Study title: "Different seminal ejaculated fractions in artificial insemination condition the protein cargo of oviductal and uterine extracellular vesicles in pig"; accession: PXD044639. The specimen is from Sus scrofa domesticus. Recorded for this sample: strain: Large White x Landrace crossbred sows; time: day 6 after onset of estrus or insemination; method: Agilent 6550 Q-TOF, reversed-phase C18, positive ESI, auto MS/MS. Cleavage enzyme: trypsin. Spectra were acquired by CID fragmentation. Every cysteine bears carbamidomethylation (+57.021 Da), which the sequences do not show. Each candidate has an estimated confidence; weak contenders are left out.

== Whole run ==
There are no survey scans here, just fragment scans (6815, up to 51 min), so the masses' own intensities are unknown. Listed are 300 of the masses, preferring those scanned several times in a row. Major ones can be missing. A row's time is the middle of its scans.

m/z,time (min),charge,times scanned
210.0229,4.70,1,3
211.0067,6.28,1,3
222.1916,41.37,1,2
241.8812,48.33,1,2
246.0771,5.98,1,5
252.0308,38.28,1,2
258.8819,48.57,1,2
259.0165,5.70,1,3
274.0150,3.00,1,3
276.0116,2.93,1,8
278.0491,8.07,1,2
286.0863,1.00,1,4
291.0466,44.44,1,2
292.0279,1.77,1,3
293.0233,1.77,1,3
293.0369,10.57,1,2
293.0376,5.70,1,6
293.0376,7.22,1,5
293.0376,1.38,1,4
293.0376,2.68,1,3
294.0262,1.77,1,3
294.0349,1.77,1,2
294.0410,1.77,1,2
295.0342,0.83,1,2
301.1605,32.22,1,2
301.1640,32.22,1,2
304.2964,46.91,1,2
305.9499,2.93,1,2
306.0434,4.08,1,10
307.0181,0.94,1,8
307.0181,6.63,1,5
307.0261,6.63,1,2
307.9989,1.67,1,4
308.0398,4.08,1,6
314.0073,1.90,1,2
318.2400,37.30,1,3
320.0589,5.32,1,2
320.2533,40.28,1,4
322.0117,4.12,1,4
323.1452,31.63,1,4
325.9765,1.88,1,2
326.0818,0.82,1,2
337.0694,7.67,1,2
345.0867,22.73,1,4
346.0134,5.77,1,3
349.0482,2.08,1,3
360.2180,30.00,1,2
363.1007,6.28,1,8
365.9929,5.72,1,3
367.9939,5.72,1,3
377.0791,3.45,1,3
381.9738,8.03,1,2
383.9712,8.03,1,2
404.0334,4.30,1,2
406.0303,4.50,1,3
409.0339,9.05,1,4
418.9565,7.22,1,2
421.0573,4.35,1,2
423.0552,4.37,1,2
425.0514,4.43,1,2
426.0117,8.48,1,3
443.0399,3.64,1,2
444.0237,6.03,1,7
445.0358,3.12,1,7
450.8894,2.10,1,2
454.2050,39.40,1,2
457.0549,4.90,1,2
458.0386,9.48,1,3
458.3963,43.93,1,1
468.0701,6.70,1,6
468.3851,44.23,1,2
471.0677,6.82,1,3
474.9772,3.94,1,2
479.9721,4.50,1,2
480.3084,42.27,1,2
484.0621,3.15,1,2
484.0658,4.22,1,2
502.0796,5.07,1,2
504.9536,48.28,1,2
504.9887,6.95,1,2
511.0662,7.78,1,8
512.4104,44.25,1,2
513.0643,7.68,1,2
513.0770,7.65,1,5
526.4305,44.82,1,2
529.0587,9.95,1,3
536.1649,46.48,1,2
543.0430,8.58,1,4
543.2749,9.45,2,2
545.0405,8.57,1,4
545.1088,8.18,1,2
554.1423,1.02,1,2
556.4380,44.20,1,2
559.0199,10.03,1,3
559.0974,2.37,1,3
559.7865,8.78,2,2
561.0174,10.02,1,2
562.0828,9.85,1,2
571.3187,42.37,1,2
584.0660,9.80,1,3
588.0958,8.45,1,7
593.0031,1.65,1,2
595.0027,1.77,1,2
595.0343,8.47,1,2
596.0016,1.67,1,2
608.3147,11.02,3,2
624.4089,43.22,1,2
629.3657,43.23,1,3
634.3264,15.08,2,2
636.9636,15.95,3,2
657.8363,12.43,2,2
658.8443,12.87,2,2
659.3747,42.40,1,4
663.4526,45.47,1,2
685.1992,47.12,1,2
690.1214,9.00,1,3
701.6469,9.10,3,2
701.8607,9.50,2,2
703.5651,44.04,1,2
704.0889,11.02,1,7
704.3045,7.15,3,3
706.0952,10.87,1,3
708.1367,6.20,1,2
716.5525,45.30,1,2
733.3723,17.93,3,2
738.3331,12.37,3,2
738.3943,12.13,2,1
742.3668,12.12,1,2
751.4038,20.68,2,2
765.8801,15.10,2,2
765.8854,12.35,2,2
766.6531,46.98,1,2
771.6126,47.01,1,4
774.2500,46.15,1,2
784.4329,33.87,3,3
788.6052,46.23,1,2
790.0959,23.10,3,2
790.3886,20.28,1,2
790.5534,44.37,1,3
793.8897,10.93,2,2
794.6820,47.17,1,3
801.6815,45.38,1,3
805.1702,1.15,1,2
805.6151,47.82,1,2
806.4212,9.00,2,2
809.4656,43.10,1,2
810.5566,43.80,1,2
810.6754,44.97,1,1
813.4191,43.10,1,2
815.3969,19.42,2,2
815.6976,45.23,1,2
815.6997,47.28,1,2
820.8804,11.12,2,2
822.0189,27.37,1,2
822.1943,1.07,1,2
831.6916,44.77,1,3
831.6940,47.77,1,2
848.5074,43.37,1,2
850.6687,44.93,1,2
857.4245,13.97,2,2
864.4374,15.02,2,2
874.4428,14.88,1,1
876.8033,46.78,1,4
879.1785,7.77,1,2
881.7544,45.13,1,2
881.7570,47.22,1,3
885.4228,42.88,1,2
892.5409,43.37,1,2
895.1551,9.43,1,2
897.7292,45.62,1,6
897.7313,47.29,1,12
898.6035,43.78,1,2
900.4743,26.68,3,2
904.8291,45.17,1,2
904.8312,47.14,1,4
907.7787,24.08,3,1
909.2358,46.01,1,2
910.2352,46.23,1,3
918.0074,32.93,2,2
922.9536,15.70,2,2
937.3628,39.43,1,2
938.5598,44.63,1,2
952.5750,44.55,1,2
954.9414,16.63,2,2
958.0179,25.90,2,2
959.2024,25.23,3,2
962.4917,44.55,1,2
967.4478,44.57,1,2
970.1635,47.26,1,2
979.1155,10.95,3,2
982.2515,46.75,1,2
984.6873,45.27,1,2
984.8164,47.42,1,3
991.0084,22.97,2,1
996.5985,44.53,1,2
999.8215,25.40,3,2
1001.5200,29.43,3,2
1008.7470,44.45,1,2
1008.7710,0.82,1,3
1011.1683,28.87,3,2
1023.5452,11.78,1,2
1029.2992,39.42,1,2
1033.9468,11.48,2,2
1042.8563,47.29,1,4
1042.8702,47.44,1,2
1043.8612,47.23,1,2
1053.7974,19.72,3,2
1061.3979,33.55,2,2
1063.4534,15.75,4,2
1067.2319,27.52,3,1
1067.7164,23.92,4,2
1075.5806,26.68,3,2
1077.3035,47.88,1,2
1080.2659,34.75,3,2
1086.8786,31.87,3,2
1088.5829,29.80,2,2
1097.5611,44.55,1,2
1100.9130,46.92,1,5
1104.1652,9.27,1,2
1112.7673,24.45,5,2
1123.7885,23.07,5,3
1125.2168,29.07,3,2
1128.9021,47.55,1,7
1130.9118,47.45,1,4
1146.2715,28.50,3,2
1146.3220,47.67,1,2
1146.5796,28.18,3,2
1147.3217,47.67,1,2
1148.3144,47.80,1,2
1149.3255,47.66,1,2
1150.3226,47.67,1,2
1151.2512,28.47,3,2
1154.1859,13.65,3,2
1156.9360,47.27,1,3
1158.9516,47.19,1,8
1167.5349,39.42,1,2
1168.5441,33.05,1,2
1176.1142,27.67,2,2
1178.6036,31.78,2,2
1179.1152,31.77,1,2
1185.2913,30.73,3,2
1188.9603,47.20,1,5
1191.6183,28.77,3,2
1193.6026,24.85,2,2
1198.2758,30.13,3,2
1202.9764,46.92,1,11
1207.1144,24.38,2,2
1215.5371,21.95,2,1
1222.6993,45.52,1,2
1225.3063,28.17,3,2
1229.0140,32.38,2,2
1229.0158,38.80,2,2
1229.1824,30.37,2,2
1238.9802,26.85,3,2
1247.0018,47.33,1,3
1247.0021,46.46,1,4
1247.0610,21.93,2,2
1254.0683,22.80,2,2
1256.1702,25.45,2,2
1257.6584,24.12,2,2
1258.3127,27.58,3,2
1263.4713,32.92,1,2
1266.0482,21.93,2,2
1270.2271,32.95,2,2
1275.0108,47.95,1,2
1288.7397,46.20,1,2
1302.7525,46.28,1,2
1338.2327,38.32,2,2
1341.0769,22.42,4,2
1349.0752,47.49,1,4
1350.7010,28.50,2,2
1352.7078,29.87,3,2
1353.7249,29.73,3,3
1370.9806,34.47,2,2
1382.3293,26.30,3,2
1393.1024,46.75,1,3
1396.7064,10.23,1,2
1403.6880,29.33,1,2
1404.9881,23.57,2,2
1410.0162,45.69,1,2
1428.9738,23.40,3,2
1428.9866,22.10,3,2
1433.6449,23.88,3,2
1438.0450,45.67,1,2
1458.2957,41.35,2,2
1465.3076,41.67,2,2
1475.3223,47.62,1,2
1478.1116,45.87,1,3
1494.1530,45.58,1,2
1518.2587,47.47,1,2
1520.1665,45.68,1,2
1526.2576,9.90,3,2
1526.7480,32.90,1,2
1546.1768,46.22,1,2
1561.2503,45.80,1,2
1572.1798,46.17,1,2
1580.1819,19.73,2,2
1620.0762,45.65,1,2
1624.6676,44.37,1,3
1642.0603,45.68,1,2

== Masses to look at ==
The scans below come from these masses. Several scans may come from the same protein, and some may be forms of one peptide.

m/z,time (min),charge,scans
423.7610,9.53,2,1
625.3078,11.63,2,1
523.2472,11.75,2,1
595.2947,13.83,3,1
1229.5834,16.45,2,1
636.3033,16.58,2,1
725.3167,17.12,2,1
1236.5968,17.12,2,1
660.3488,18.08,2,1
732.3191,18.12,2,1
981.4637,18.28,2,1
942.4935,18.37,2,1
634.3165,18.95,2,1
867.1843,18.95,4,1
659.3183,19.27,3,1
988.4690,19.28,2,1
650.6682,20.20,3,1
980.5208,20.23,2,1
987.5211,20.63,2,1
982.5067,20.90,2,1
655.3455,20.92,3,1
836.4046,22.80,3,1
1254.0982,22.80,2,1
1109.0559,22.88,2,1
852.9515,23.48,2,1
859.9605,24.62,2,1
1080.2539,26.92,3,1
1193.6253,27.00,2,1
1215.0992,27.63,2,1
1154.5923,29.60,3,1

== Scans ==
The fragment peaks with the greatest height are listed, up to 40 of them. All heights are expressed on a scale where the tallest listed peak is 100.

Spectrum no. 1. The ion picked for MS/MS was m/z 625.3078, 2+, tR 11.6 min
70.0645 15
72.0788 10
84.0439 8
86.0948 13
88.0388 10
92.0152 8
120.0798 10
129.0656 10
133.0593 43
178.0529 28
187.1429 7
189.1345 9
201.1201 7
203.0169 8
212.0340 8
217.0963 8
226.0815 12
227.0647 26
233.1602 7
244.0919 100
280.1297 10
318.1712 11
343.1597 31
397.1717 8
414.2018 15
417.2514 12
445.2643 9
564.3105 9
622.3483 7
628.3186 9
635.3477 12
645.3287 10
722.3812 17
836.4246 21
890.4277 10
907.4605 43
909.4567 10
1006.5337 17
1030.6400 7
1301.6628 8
ID: DQVANSAFVER[Methyl] - 85%; else DQVANSAFVE[Methyl]R - 5%
Localization is not certain.
From: Heat shock protein HSP 90-alpha (HSP90AA1, O02705)
Ion assignments under the best match:
V immonium 72.0788
E-H2O immonium 84.0439
a1+ 88.0388
F immonium 120.0798
y1+ 189.1345
b2-H2O+ 226.0815
b2-NH3+ 227.0647
b2+ 244.0919
y2+ 318.1712
b3+ 343.1597
b4-NH3+ 397.1717
b4+ 414.2018
y3+ 417.2514
y4+ 564.3105
y5+ 635.3477
y6+ 722.3812
y7+ 836.4246
y8-NH3+ 890.4277
y8+ 907.4605
y9+ 1006.5337

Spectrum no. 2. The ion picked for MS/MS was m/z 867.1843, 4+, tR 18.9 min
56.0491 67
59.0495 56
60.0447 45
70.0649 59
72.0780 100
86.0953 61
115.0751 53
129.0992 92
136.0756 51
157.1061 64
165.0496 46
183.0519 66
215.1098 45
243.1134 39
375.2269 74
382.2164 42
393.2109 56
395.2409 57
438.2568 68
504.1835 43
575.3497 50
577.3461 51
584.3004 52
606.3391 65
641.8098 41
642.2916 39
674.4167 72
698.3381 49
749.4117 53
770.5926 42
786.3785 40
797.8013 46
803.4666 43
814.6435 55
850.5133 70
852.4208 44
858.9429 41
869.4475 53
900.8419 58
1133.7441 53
ID: TTIDLTHEENQYSIGNLKPDTEYEVSLISR - 60%
From: Tenascin (TNC, Q29116), if the peptide is right
Ion assignments:
S immonium 60.0447
P immonium 70.0649
V immonium 72.0780
L/I immonium 86.0953
Y immonium 136.0756
y1-H2O+ 157.1061
y5+ 575.3497
b11++ 641.8098
y6+ 674.4167
y7+ 803.4666
y22+++ 852.4208

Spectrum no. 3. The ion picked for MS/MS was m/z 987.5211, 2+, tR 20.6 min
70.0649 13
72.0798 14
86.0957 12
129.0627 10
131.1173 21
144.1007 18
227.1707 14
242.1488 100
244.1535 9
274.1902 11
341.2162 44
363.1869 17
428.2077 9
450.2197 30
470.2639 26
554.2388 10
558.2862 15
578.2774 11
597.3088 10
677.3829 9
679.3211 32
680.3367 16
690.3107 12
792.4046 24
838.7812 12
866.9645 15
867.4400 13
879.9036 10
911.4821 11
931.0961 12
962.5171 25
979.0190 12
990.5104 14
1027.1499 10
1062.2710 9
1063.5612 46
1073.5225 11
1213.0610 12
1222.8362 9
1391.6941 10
ID: unassigned

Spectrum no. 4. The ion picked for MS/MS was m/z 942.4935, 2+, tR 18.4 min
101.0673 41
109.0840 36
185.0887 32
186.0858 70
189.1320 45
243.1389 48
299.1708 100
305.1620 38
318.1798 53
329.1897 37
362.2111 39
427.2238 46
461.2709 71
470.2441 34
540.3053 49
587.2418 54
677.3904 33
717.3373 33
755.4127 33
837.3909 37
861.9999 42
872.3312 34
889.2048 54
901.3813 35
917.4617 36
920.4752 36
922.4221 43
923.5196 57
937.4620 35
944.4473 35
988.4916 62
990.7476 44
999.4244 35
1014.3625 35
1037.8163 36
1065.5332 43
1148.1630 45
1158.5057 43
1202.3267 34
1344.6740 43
ID: ANLQIDQINTDLNLER[Methyl] - 40%
From: Myosin-9 (A0A480IXC3), if the peptide is right
Ion assignments:
b2+ 186.0858
y1+ 189.1320
b3+ 299.1708
y2+ 318.1798
b4+ 427.2238
b5+ 540.3053
y6-H2O+ 755.4127
y8+ 988.4916
y11+ 1344.6740

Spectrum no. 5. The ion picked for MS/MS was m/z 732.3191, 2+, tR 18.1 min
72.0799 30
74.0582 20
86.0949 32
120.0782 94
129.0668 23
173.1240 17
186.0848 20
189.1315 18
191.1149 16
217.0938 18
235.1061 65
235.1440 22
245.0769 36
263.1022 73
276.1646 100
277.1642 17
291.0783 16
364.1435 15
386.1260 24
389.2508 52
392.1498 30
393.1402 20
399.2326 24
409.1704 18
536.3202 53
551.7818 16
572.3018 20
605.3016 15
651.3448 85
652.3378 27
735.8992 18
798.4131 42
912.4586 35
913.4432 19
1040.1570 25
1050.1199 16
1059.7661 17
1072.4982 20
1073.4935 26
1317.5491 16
ID: FDECNFDFISR[Methyl] - 90%
From: CD59 glycoprotein (CD59, O62680)
Ion assignments:
L/I immonium 86.0949
F immonium 120.0782
y1+ 189.1315
a2+ 235.1061
DE internal 245.0769
b2+ 263.1022
y2+ 276.1646
y3+ 389.2508
b3+ 392.1498
y4+ 536.3202
y5+ 651.3448
y6+ 798.4131
y7+ 912.4586
y8+ 1072.4982
y8+ 13C 1073.4935

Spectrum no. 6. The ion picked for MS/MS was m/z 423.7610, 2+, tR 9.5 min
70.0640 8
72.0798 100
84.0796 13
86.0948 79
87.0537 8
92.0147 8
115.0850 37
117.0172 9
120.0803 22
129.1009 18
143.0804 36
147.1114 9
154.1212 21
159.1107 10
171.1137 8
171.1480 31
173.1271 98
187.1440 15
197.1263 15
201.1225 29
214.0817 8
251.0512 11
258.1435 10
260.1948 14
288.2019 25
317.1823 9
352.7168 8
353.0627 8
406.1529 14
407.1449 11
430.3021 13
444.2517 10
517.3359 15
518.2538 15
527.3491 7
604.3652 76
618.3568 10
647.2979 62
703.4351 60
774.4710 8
ID: unassigned

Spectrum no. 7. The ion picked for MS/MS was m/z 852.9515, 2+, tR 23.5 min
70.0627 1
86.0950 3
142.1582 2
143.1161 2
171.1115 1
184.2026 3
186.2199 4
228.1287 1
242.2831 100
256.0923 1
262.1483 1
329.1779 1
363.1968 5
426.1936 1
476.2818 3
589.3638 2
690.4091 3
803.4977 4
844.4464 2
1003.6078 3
ID: GLGTDEESILTLLTSR - 99%
From: Annexin (A0A8D0ZKN2)
Ion assignments:
L/I immonium 86.0950
a2+ 143.1161
b2+ 171.1115
y2+ 262.1483
b4+ 329.1779
y3+ 363.1968
b5-H2O+ 426.1936
y4+ 476.2818
y5+ 589.3638
y6+ 690.4091
y7+ 803.4977
y9+ 1003.6078

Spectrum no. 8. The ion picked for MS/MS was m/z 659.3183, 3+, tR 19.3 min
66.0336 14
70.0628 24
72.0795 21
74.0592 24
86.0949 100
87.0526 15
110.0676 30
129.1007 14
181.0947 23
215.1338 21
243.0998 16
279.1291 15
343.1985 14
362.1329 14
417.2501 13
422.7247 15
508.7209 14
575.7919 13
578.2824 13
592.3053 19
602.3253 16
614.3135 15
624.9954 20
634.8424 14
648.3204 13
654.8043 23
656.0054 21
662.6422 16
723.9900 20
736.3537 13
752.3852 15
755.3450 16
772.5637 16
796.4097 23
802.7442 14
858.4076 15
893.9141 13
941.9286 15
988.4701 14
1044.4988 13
ID: not identified

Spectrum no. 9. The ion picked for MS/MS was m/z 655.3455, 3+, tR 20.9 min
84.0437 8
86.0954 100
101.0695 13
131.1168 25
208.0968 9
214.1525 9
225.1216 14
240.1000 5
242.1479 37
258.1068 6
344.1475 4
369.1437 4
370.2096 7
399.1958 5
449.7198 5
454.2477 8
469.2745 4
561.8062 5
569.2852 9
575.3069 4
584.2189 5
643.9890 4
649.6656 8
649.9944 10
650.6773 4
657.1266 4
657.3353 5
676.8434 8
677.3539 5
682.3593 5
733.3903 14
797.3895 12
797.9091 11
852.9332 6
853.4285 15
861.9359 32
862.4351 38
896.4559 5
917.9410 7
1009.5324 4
ID: LQQELDDLLVDLDHQR[Methyl] - 75%; else LQQELDDLLVDLD[Methyl]HQR - 10%
Localization is not certain.
From: Myosin-9 (A0A480IXC3)
Ion assignments under the best match:
E-H2O immonium 84.0437
L/I immonium 86.0954
Q immonium 101.0695
a2+ 214.1525
b2-NH3+ 225.1216
b2+ 242.1479
QE internal 258.1068
LDD internal 344.1475
b3+ 370.2096
y6++ 399.1958
y3+ 454.2477
y9++ 561.8062
y4+ 569.2852
precursor-NH3+++ 649.6656
precursor-NH3+++ 13C 649.9944
y11++ 676.8434
y5+ 682.3593
y12++ 733.3903
y6+ 797.3895
y13++ 797.9091
y14-H2O++ 852.9332
y14-NH3++ 853.4285
y14++ 861.9359
y14++ 13C 862.4351
y7+ 896.4559
y8+ 1009.5324

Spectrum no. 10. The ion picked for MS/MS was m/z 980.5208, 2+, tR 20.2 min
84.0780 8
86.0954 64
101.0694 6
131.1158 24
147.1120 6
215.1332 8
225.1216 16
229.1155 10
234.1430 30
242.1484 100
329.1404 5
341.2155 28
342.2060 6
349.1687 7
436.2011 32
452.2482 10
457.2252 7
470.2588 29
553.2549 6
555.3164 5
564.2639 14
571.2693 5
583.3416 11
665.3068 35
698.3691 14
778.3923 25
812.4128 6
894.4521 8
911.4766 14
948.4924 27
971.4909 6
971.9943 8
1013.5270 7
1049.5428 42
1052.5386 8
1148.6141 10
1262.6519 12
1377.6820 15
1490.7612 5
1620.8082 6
ID: LQVELDNVTGLLTQSDSK - 99%
From: Myosin-9 (A0A480IXC3)
Ion assignments:
L/I immonium 86.0954
Q immonium 101.0694
y1+ 147.1120
b2-NH3+ 225.1216
VE internal 229.1155
y2+ 234.1430
b2+ 242.1484
b3+ 341.2155
y3+ 349.1687
y4+ 436.2011
b4-H2O+ 452.2482
VELD internal 457.2252
b4+ 470.2588
y5+ 564.2639
b5+ 583.3416
y6+ 665.3068
b6+ 698.3691
y7+ 778.3923
b7+ 812.4128
b8-NH3+ 894.4521
b8+ 911.4766
y9+ 948.4924
precursor-NH3++ 971.9943
y10+ 1049.5428
y11+ 1148.6141
y12+ 1262.6519
y13+ 1377.6820
y14+ 1490.7612

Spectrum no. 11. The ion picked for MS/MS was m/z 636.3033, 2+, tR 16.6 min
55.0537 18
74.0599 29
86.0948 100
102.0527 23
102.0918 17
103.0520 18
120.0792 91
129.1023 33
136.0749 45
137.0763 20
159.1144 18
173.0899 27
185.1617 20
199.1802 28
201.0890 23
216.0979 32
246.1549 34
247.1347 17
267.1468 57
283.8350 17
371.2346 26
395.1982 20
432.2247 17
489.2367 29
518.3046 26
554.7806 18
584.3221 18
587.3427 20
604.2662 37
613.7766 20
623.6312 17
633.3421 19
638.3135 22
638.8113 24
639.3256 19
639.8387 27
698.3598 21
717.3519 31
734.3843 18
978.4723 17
ID: FFDQTDFPVR - 99%
From: Fibrocystin-L (PKHD1L1, A0A8D0SJH6)
Ion assignments:
T immonium 74.0599
F immonium 120.0792
a2+ 267.1468
y3+ 371.2346
y8++ 489.2367
y4+ 518.3046
y5+ 633.3421
y6-NH3+ 717.3519
y6+ 734.3843

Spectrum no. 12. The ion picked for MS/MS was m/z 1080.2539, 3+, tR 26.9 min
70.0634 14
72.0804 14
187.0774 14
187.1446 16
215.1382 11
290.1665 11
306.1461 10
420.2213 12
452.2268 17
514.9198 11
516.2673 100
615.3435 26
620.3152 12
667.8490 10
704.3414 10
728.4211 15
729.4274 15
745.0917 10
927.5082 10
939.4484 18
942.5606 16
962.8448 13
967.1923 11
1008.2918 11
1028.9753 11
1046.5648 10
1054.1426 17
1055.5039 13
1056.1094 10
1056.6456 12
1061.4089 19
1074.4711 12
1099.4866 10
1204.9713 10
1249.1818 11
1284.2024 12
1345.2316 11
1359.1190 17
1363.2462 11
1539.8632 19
ID: TIFPHTAGANQTLLSFAQGDIITLLVPEE[Methyl]K - 30%; else TIFPHTAGANQTLLSFAQGDIITLLVPE[Methyl]EK - 5%
Localization is not certain.
From: BAR/IMD domain-containing adapter protein 2-like 1 (BAIAP2L1, A0A8D1JGT7), if the peptide is right
Ion assignments under the best match:
P immonium 70.0634
V immonium 72.0804
a2+ 187.1446
b2+ 215.1382
y2+ 290.1665
SFA internal 306.1461
y4+ 516.2673
y5+ 615.3435
b12++ 620.3152
b13-H2O++ 667.8490
y6+ 728.4211
y8+ 942.5606
y29+++ 1046.5648
y14+ 1539.8632

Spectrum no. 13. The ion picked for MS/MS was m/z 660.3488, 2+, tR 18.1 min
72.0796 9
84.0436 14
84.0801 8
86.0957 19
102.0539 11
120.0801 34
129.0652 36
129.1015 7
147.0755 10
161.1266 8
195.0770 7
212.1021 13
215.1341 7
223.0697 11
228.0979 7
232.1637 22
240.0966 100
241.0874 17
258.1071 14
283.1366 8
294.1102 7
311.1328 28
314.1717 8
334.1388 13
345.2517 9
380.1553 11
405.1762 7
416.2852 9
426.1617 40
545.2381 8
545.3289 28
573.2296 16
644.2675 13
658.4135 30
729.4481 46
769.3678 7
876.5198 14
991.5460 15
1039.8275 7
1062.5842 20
ID: none found

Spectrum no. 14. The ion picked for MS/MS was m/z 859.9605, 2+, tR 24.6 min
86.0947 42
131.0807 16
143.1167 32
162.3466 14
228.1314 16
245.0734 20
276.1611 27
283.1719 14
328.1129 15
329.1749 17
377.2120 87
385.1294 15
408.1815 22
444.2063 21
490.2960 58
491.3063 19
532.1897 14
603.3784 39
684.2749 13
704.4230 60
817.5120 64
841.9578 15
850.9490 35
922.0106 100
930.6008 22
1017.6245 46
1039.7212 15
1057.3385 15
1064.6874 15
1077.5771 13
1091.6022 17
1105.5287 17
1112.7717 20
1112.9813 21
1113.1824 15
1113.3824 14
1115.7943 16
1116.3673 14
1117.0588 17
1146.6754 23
Against scan 7, the neutral mass is about 14.02 Da heavier. Recurring here: scan 7's b4+. Moved by the same mass: scan 7's y2+ to 276.1611, y3+ to 377.2120, y4+ to 490.2960, y5+ to 603.3784, y6+ to 704.4230.
ID: GLGTDEESILTLLTSR[Methyl] - 85%
From: Annexin (A0A8D0ZKN2)
Ion assignments:
L/I immonium 86.0947
a2+ 143.1167
b3+ 228.1314
DE internal 245.0734
y2+ 276.1611
b4+ 329.1749
y3+ 377.2120
b5+ 444.2063
y4+ 490.2960
y5+ 603.3784
b7-H2O+ 684.2749
y6+ 704.4230
y7+ 817.5120
precursor-H2O++ 850.9490
y8+ 930.6008
y9+ 1017.6245
y10+ 1146.6754

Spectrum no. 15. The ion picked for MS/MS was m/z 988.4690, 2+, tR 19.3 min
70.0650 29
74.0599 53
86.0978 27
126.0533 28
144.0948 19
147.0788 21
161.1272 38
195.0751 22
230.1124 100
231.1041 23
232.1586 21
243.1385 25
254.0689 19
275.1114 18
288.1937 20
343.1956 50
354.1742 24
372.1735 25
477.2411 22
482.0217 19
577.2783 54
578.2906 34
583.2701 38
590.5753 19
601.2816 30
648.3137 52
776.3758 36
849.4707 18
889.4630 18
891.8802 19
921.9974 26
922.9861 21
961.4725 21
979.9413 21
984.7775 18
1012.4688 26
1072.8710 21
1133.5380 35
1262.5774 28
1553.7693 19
ID: not identified

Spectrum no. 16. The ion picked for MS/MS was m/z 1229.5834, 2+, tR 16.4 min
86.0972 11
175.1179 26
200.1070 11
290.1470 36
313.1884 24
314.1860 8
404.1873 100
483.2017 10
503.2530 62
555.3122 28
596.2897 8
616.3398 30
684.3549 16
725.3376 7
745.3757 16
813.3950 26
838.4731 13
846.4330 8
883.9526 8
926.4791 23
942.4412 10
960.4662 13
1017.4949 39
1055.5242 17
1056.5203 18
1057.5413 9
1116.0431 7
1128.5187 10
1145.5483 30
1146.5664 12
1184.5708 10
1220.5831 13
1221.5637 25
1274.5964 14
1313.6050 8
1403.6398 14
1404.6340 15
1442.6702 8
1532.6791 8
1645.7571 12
ID: IAQLEEELEEEQGNTELVNDR - 99%
From: Myosin-9 (A0A480IXC3)
Ion assignments:
L/I immonium 86.0972
y1+ 175.1179
y2+ 290.1470
b3+ 313.1884
y3+ 404.1873
y4+ 503.2530
b5+ 555.3122
y5+ 616.3398
b6+ 684.3549
y6+ 745.3757
b7+ 813.3950
y7+ 846.4330
b8+ 926.4791
y8+ 960.4662
y9+ 1017.4949
b9+ 1055.5242
b9+ 13C 1056.5203
y10-NH3+ 1128.5187
y10+ 1145.5483
b10+ 1184.5708
precursor-H2O++ 1220.5831
y11+ 1274.5964
b11+ 1313.6050
y12+ 1403.6398
y12+ 13C 1404.6340
y13+ 1532.6791
y14+ 1645.7571

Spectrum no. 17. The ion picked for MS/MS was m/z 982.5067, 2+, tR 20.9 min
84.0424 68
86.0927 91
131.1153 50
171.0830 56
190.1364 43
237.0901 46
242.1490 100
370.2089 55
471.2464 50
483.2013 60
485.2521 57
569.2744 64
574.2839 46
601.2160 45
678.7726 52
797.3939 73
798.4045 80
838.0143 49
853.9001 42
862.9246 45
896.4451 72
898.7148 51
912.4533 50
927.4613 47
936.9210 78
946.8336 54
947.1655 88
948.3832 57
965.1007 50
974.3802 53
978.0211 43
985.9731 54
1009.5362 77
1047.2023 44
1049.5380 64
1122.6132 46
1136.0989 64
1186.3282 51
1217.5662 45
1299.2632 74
ID: unidentified

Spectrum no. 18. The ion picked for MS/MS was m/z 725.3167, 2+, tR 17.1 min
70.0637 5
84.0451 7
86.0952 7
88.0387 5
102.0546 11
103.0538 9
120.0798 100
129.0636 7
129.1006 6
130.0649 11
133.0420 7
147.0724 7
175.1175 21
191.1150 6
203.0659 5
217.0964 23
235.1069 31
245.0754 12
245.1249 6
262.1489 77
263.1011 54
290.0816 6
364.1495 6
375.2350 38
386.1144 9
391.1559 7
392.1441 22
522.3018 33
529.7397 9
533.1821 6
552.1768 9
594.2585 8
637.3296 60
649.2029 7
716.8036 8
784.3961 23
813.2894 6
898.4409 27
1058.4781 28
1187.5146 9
Compared with scan 5, this peptide measures about 14.00 Da lighter. Shared peaks include scan 5's b2+ and b3+. Moved by the same mass: that scan's y5+ to 637.3296, y6+ to 784.3961, y7+ to 898.4409, y8+ to 1058.4781.
ID: FDECNFDFISR - 99%
From: CD59 glycoprotein (CD59, O62680)
Ion assignments:
E-H2O immonium 84.0451
L/I immonium 86.0952
D immonium 88.0387
E immonium 102.0546
F immonium 120.0798
C(cam) immonium 133.0420
y1+ 175.1175
a2+ 235.1069
DE internal 245.0754
y2-NH3+ 245.1249
y2+ 262.1489
b2+ 263.1011
EC internal 290.0816
a3+ 364.1495
y3+ 375.2350
b3+ 392.1441
y4+ 522.3018
y8++ 529.7397
b4+ 552.1768
y9++ 594.2585
y5+ 637.3296
precursor-NH3++ 716.8036
y6+ 784.3961
b6+ 813.2894
y7+ 898.4409
y8+ 1058.4781
y9+ 1187.5146

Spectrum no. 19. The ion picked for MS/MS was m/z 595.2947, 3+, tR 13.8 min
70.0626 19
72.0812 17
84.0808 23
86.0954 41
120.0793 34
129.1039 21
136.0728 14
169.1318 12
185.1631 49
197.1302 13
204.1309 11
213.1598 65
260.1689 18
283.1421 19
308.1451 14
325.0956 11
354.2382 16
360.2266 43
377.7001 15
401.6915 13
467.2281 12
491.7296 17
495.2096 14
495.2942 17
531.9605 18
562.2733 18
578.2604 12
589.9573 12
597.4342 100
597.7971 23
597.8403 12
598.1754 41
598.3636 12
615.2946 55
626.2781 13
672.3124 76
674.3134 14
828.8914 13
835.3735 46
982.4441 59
ID: unassigned

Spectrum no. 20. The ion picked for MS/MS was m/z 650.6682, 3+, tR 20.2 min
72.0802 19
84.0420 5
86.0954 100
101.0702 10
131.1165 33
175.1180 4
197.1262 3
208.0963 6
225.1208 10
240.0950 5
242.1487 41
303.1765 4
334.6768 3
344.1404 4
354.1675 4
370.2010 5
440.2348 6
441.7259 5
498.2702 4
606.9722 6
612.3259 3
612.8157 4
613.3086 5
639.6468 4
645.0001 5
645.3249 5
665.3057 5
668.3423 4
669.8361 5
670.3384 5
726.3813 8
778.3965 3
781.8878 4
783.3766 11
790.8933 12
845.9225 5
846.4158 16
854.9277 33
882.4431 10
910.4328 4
ID: LQQELDDLLVDLDHQR - 99%
From: Myosin-9 (A0A480IXC3)
Ion assignments:
V immonium 72.0802
L/I immonium 86.0954
Q immonium 101.0702
y1+ 175.1180
b2-NH3+ 225.1208
b2+ 242.1487
y2+ 303.1765
y5++ 334.6768
y3+ 440.2348
y7++ 441.7259
y8++ 498.2702
b5+ 612.3259
precursor-NH3+++ 645.0001
y5+ 668.3423
y11++ 669.8361
y11++ 13C 670.3384
y12++ 726.3813
y13-H2O++ 781.8878
y6+ 783.3766
y13++ 790.8933
y14-H2O++ 845.9225
y14-NH3++ 846.4158
y14++ 854.9277
y7+ 882.4431
y15-NH3++ 910.4328

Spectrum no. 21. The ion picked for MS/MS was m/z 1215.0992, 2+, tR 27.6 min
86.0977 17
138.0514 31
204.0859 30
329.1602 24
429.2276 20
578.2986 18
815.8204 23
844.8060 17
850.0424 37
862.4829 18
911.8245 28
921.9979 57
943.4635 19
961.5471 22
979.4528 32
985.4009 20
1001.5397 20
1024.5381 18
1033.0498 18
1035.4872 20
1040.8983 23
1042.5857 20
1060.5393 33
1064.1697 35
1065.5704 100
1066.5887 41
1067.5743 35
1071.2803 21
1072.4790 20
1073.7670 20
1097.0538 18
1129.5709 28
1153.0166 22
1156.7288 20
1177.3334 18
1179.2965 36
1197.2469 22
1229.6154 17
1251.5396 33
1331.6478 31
ID: VFIMDNCEELIPE[Methyl]YLNFIR - 25%; else VFIMDNCEELIPEYLNFIR[Methyl] - 10%
Localization is not certain.
From: Heat shock protein HSP 90-alpha (HSP90AA1, O02705), if the peptide is right
Ion assignments under the best match:
L/I immonium 86.0977
y16++ 1035.4872
y8+ 1065.5704
b10+ 1251.5396

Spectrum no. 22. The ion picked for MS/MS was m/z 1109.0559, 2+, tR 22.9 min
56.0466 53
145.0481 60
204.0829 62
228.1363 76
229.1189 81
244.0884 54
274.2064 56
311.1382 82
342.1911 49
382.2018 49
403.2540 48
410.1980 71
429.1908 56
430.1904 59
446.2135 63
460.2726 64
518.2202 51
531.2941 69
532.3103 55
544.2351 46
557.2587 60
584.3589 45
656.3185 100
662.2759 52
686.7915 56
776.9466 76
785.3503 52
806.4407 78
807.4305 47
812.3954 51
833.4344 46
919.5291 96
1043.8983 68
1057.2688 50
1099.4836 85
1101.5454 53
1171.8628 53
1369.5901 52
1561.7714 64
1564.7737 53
ID: IDEAQVEQDAQALFQAGE[Methyl]LK - 35%
From: Annexin (A0A8D0ZKN2), if the peptide is right
Ion assignments:
b2+ 229.1189
y3+ 403.2540
b4+ 429.1908
y4+ 460.2726
b5+ 557.2587
b6+ 656.3185
y7+ 806.4407
y8+ 919.5291
b10+ 1099.4836
y14+ 1561.7714

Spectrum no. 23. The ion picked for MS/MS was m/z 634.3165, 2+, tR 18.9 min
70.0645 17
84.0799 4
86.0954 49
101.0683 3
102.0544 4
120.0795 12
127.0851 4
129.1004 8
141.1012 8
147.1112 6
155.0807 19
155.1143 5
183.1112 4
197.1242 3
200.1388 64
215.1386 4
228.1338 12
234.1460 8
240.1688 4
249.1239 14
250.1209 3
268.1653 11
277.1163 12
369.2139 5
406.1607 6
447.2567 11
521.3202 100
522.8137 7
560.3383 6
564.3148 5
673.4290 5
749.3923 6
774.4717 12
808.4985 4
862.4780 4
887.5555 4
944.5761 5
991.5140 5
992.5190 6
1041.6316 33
ID: FEELNAD[Methyl]LFR - 25%; else FEELNADLFR[Methyl] - 15%
Localization is not certain.
From: Heat shock cognate 71 kDa protein isoform X1 (A0A480ECX1), if the peptide is right
Ion assignments under the best match:
L/I immonium 86.0954
E immonium 102.0544
F immonium 120.0795
a2+ 249.1239
b2+ 277.1163
b3+ 406.1607
y4+ 564.3148
y6+ 749.3923
y7+ 862.4780
y8+ 991.5140
y8+ 13C 992.5190

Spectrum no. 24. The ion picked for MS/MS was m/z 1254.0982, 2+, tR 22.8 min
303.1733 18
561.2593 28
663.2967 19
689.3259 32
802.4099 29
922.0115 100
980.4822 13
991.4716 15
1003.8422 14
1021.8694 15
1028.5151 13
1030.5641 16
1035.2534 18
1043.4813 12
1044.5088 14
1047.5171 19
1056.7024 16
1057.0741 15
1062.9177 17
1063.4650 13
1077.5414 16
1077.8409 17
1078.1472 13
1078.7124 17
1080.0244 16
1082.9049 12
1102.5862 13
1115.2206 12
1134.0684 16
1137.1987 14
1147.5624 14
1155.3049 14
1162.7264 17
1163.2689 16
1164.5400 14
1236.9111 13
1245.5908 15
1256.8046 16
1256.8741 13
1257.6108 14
ID: DFSALESQLQDTQELLQEENR[Methyl] - 15%; else DFSALESQLQDTQELLQE[Methyl]ENR - 10%; else DFSALESQLQDTQELLQEE[Methyl]NR - 10%
Localization is not certain.
From: Myosin-9 (A0A480IXC3), if the peptide is right
Ion assignments under the best match:
y2+ 303.1733
y4+ 561.2593
b6+ 663.2967
y5+ 689.3259
y6+ 802.4099
b9+ 991.4716
precursor-NH3++ 1245.5908

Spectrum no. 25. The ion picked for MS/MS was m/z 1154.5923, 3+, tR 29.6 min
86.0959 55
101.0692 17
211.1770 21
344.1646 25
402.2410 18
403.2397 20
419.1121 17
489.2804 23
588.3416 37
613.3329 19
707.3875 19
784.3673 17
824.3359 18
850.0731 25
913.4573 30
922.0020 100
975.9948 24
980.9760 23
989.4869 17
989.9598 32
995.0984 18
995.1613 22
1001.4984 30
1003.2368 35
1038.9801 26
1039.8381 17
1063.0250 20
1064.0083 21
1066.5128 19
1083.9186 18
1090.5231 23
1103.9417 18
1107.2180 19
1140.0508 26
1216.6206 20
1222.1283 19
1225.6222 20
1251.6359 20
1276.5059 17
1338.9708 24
ID: FLVLVNDLLASGEIPDLYSDDEVENIVSNLR - 60%
From: AAA+ ATPase domain-containing protein (DNAH9, A0A8D1XQ40), if the peptide is right
Ion assignments:
L/I immonium 86.0959
y3+ 402.2410
y4+ 489.2804
y5+ 588.3416
y17-NH3++ 980.9760
y17++ 989.4869

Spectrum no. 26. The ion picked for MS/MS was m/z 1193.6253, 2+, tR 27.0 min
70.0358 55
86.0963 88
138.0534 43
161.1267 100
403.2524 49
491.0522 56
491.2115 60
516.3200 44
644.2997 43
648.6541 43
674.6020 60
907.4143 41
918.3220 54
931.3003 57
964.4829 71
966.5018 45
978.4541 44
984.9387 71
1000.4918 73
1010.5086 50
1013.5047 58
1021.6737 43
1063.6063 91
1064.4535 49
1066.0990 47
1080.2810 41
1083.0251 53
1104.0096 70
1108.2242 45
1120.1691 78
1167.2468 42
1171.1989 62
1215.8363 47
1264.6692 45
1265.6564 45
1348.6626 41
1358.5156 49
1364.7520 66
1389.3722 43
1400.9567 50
ID: INFDVTGYIVGANIETYLLE[Methyl]K - 35%
From: a variant or close relative of Myosin-9 (A0A480IXC3), if the peptide is right
Ion assignments:
L/I immonium 86.0963
y3+ 403.2524
y11+ 1264.6692

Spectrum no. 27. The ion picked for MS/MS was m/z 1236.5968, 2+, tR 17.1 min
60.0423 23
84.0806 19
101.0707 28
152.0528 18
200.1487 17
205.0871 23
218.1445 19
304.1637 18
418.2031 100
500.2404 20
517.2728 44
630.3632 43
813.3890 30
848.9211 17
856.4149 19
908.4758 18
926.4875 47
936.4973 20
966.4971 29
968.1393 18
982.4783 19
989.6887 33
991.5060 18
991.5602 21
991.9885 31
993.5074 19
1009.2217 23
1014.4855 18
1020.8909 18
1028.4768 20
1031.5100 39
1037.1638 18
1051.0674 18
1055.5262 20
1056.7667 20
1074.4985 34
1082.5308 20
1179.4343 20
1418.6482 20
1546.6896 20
ID: IAQLEEELEEEQGNTELVND[Methyl]R - 25%; else IAQLEEELEEEQGNTELVNDR[Methyl] - 15%
Localization is not certain.
From: Myosin-9 (A0A480IXC3), if the peptide is right
Ion assignments under the best match:
Q immonium 101.0707
y2+ 304.1637
y3+ 418.2031
y4-NH3+ 500.2404
y4+ 517.2728
y5+ 630.3632
b7+ 813.3890
b8-H2O+ 908.4758
b8+ 926.4875
y9-NH3+ 1014.4855
y9+ 1031.5100
b9+ 1055.5262
y13+ 1546.6896

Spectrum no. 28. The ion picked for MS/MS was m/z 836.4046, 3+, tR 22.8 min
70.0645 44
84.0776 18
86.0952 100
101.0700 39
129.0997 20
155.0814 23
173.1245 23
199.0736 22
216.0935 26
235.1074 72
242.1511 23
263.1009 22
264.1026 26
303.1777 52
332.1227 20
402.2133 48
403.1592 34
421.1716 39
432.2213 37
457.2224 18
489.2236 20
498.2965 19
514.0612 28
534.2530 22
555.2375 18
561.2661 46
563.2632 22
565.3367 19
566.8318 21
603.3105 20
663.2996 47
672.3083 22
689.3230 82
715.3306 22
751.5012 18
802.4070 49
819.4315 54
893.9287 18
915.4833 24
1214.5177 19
ID: DFSALESQLQDTQELLQEENR[Methyl] - 85%
From: Myosin-9 (A0A480IXC3)
Ion assignments:
L/I immonium 86.0952
Q immonium 101.0700
a2+ 235.1074
QL internal 242.1511
b2+ 263.1009
y2+ 303.1777
b3-H2O+ 332.1227
b4-H2O+ 403.1592
b4+ 421.1716
y3+ 432.2213
b5+ 534.2530
y4+ 561.2661
b6+ 663.2996
y5+ 689.3230
y6+ 802.4070
y7+ 915.4833

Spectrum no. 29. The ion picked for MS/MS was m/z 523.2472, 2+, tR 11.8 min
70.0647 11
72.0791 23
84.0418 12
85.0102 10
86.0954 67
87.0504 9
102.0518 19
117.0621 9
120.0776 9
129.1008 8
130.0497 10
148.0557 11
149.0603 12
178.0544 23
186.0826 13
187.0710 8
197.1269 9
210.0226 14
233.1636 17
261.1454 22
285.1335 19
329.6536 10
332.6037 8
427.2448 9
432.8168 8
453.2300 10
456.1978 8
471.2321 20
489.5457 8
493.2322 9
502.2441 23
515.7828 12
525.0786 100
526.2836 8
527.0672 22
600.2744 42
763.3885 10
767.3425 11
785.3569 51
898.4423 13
ID: HFSVEGQLE - 99%
From: Heat shock protein HSP 90-alpha (HSP90AA1, O02705)
Ion assignments:
V immonium 72.0791
L/I immonium 86.0954
y1-H2O+ 130.0497
EG internal 187.0710
y2+ 261.1454
b2+ 285.1335
b4-H2O+ 453.2300
b4+ 471.2321
b5+ 600.2744
b7-H2O+ 767.3425
b7+ 785.3569
b8+ 898.4423

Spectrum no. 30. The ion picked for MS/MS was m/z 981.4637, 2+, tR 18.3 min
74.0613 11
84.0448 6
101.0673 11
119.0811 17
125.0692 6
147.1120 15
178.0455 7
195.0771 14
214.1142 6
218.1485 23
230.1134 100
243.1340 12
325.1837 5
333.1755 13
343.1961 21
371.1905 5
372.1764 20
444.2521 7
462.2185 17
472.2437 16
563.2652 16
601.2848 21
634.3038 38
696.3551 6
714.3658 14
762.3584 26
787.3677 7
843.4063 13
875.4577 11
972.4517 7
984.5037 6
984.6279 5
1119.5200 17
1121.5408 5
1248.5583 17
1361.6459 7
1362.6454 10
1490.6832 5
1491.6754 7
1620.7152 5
ID: TQLEELEDELQATEDAK - 99%
From: Myosin-9 (A0A480IXC3)
Ion assignments:
a1+ 74.0613
E-H2O immonium 84.0448
y1+ 147.1120
y2+ 218.1485
b2+ 230.1134
LE internal 243.1340
b3-H2O+ 325.1837
y3+ 333.1755
b3+ 343.1961
QLE internal 371.1905
LEE internal 372.1764
y4+ 462.2185
b4+ 472.2437
y5+ 563.2652
b5+ 601.2848
y6+ 634.3038
b6-H2O+ 696.3551
b6+ 714.3658
y7+ 762.3584
b7+ 843.4063
y8+ 875.4577
precursor-H2O++ 972.4517
y10+ 1119.5200
y11+ 1248.5583
y12+ 1361.6459
y12+ 13C 1362.6454
y13+ 1490.6832
y13+ 13C 1491.6754

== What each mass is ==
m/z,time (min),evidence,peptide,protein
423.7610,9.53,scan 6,unlabelled,-
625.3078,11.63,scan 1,DQVANSAFVER[Methyl] (site uncertain),HSP90AA1
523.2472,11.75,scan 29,HFSVEGQLE,HSP90AA1
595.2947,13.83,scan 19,unlabelled,-
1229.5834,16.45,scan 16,IAQLEEELEEEQGNTELVNDR,Myosin-9 (A0A480IXC3)
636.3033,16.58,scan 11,FFDQTDFPVR,PKHD1L1
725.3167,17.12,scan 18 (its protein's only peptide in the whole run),FDECNFDFISR,CD59 (rests on one peptide)
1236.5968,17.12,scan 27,IAQLEEELEEEQGNTELVND[Methyl]R (only a guess),"Myosin-9 (A0A480IXC3), if the peptide is right"
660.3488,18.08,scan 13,unlabelled,-
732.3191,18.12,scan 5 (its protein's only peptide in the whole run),FDECNFDFISR[Methyl],CD59 (rests on one peptide)
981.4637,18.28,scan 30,TQLEELEDELQATEDAK,Myosin-9 (A0A480IXC3)
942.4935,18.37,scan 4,ANLQIDQINTDLNLER[Methyl] (only a guess),"Myosin-9 (A0A480IXC3), if the peptide is right"
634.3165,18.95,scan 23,FEELNAD[Methyl]LFR (only a guess),"Heat shock cognate 71 kDa protein isoform X1 (A0A480ECX1), if the peptide is right"
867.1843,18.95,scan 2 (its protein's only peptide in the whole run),TTIDLTHEENQYSIGNLKPDTEYEVSLISR (uncertain),"TNC, if the peptide is right (rests on one peptide)"
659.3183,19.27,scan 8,unlabelled,-
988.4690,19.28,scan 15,unlabelled,-
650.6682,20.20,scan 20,LQQELDDLLVDLDHQR,Myosin-9 (A0A480IXC3)
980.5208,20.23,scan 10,LQVELDNVTGLLTQSDSK,Myosin-9 (A0A480IXC3)
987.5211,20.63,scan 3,unlabelled,-
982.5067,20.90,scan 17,unlabelled,-
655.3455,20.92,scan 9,LQQELDDLLVDLDHQR[Methyl] (site uncertain),Myosin-9 (A0A480IXC3)
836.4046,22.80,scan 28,DFSALESQLQDTQELLQEENR[Methyl],Myosin-9 (A0A480IXC3)
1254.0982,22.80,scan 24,DFSALESQLQDTQELLQEENR[Methyl] (only a guess),"Myosin-9 (A0A480IXC3), if the peptide is right"
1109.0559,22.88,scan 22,IDEAQVEQDAQALFQAGE[Methyl]LK (only a guess),"Annexin (A0A8D0ZKN2), if the peptide is right"
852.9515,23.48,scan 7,GLGTDEESILTLLTSR,Annexin (A0A8D0ZKN2)
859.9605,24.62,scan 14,GLGTDEESILTLLTSR[Methyl],Annexin (A0A8D0ZKN2)
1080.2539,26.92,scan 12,TIFPHTAGANQTLLSFAQGDIITLLVPEE[Methyl]K (only a guess),"BAIAP2L1, if the peptide is right"
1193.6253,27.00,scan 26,INFDVTGYIVGANIETYLLE[Methyl]K (only a guess),"a variant or close relative of Myosin-9 (A0A480IXC3), if the peptide is right"
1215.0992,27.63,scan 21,VFIMDNCEELIPE[Methyl]YLNFIR (only a guess),"HSP90AA1, if the peptide is right"
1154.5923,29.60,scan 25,FLVLVNDLLASGEIPDLYSDDEVENIVSNLR (uncertain),"DNAH9, if the peptide is right"

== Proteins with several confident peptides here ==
- Scans 1 and 29: 2 peptides of Heat shock protein HSP 90-alpha (HSP90AA1, O02705). These scans cover residues 329-337 and 501-511 of its 733 residues. Scan 21 may belong here too.
- Scans 9, 10, 16, 20, 28 and 30: 5 peptides of Myosin-9 (A0A480IXC3). These scans cover residues 1278-1295, 1302-1322, 1418-1433, 1539-1555 and 1731-1751 of its 1960 residues. Scans 4, 24, 26 and 27 may belong here too.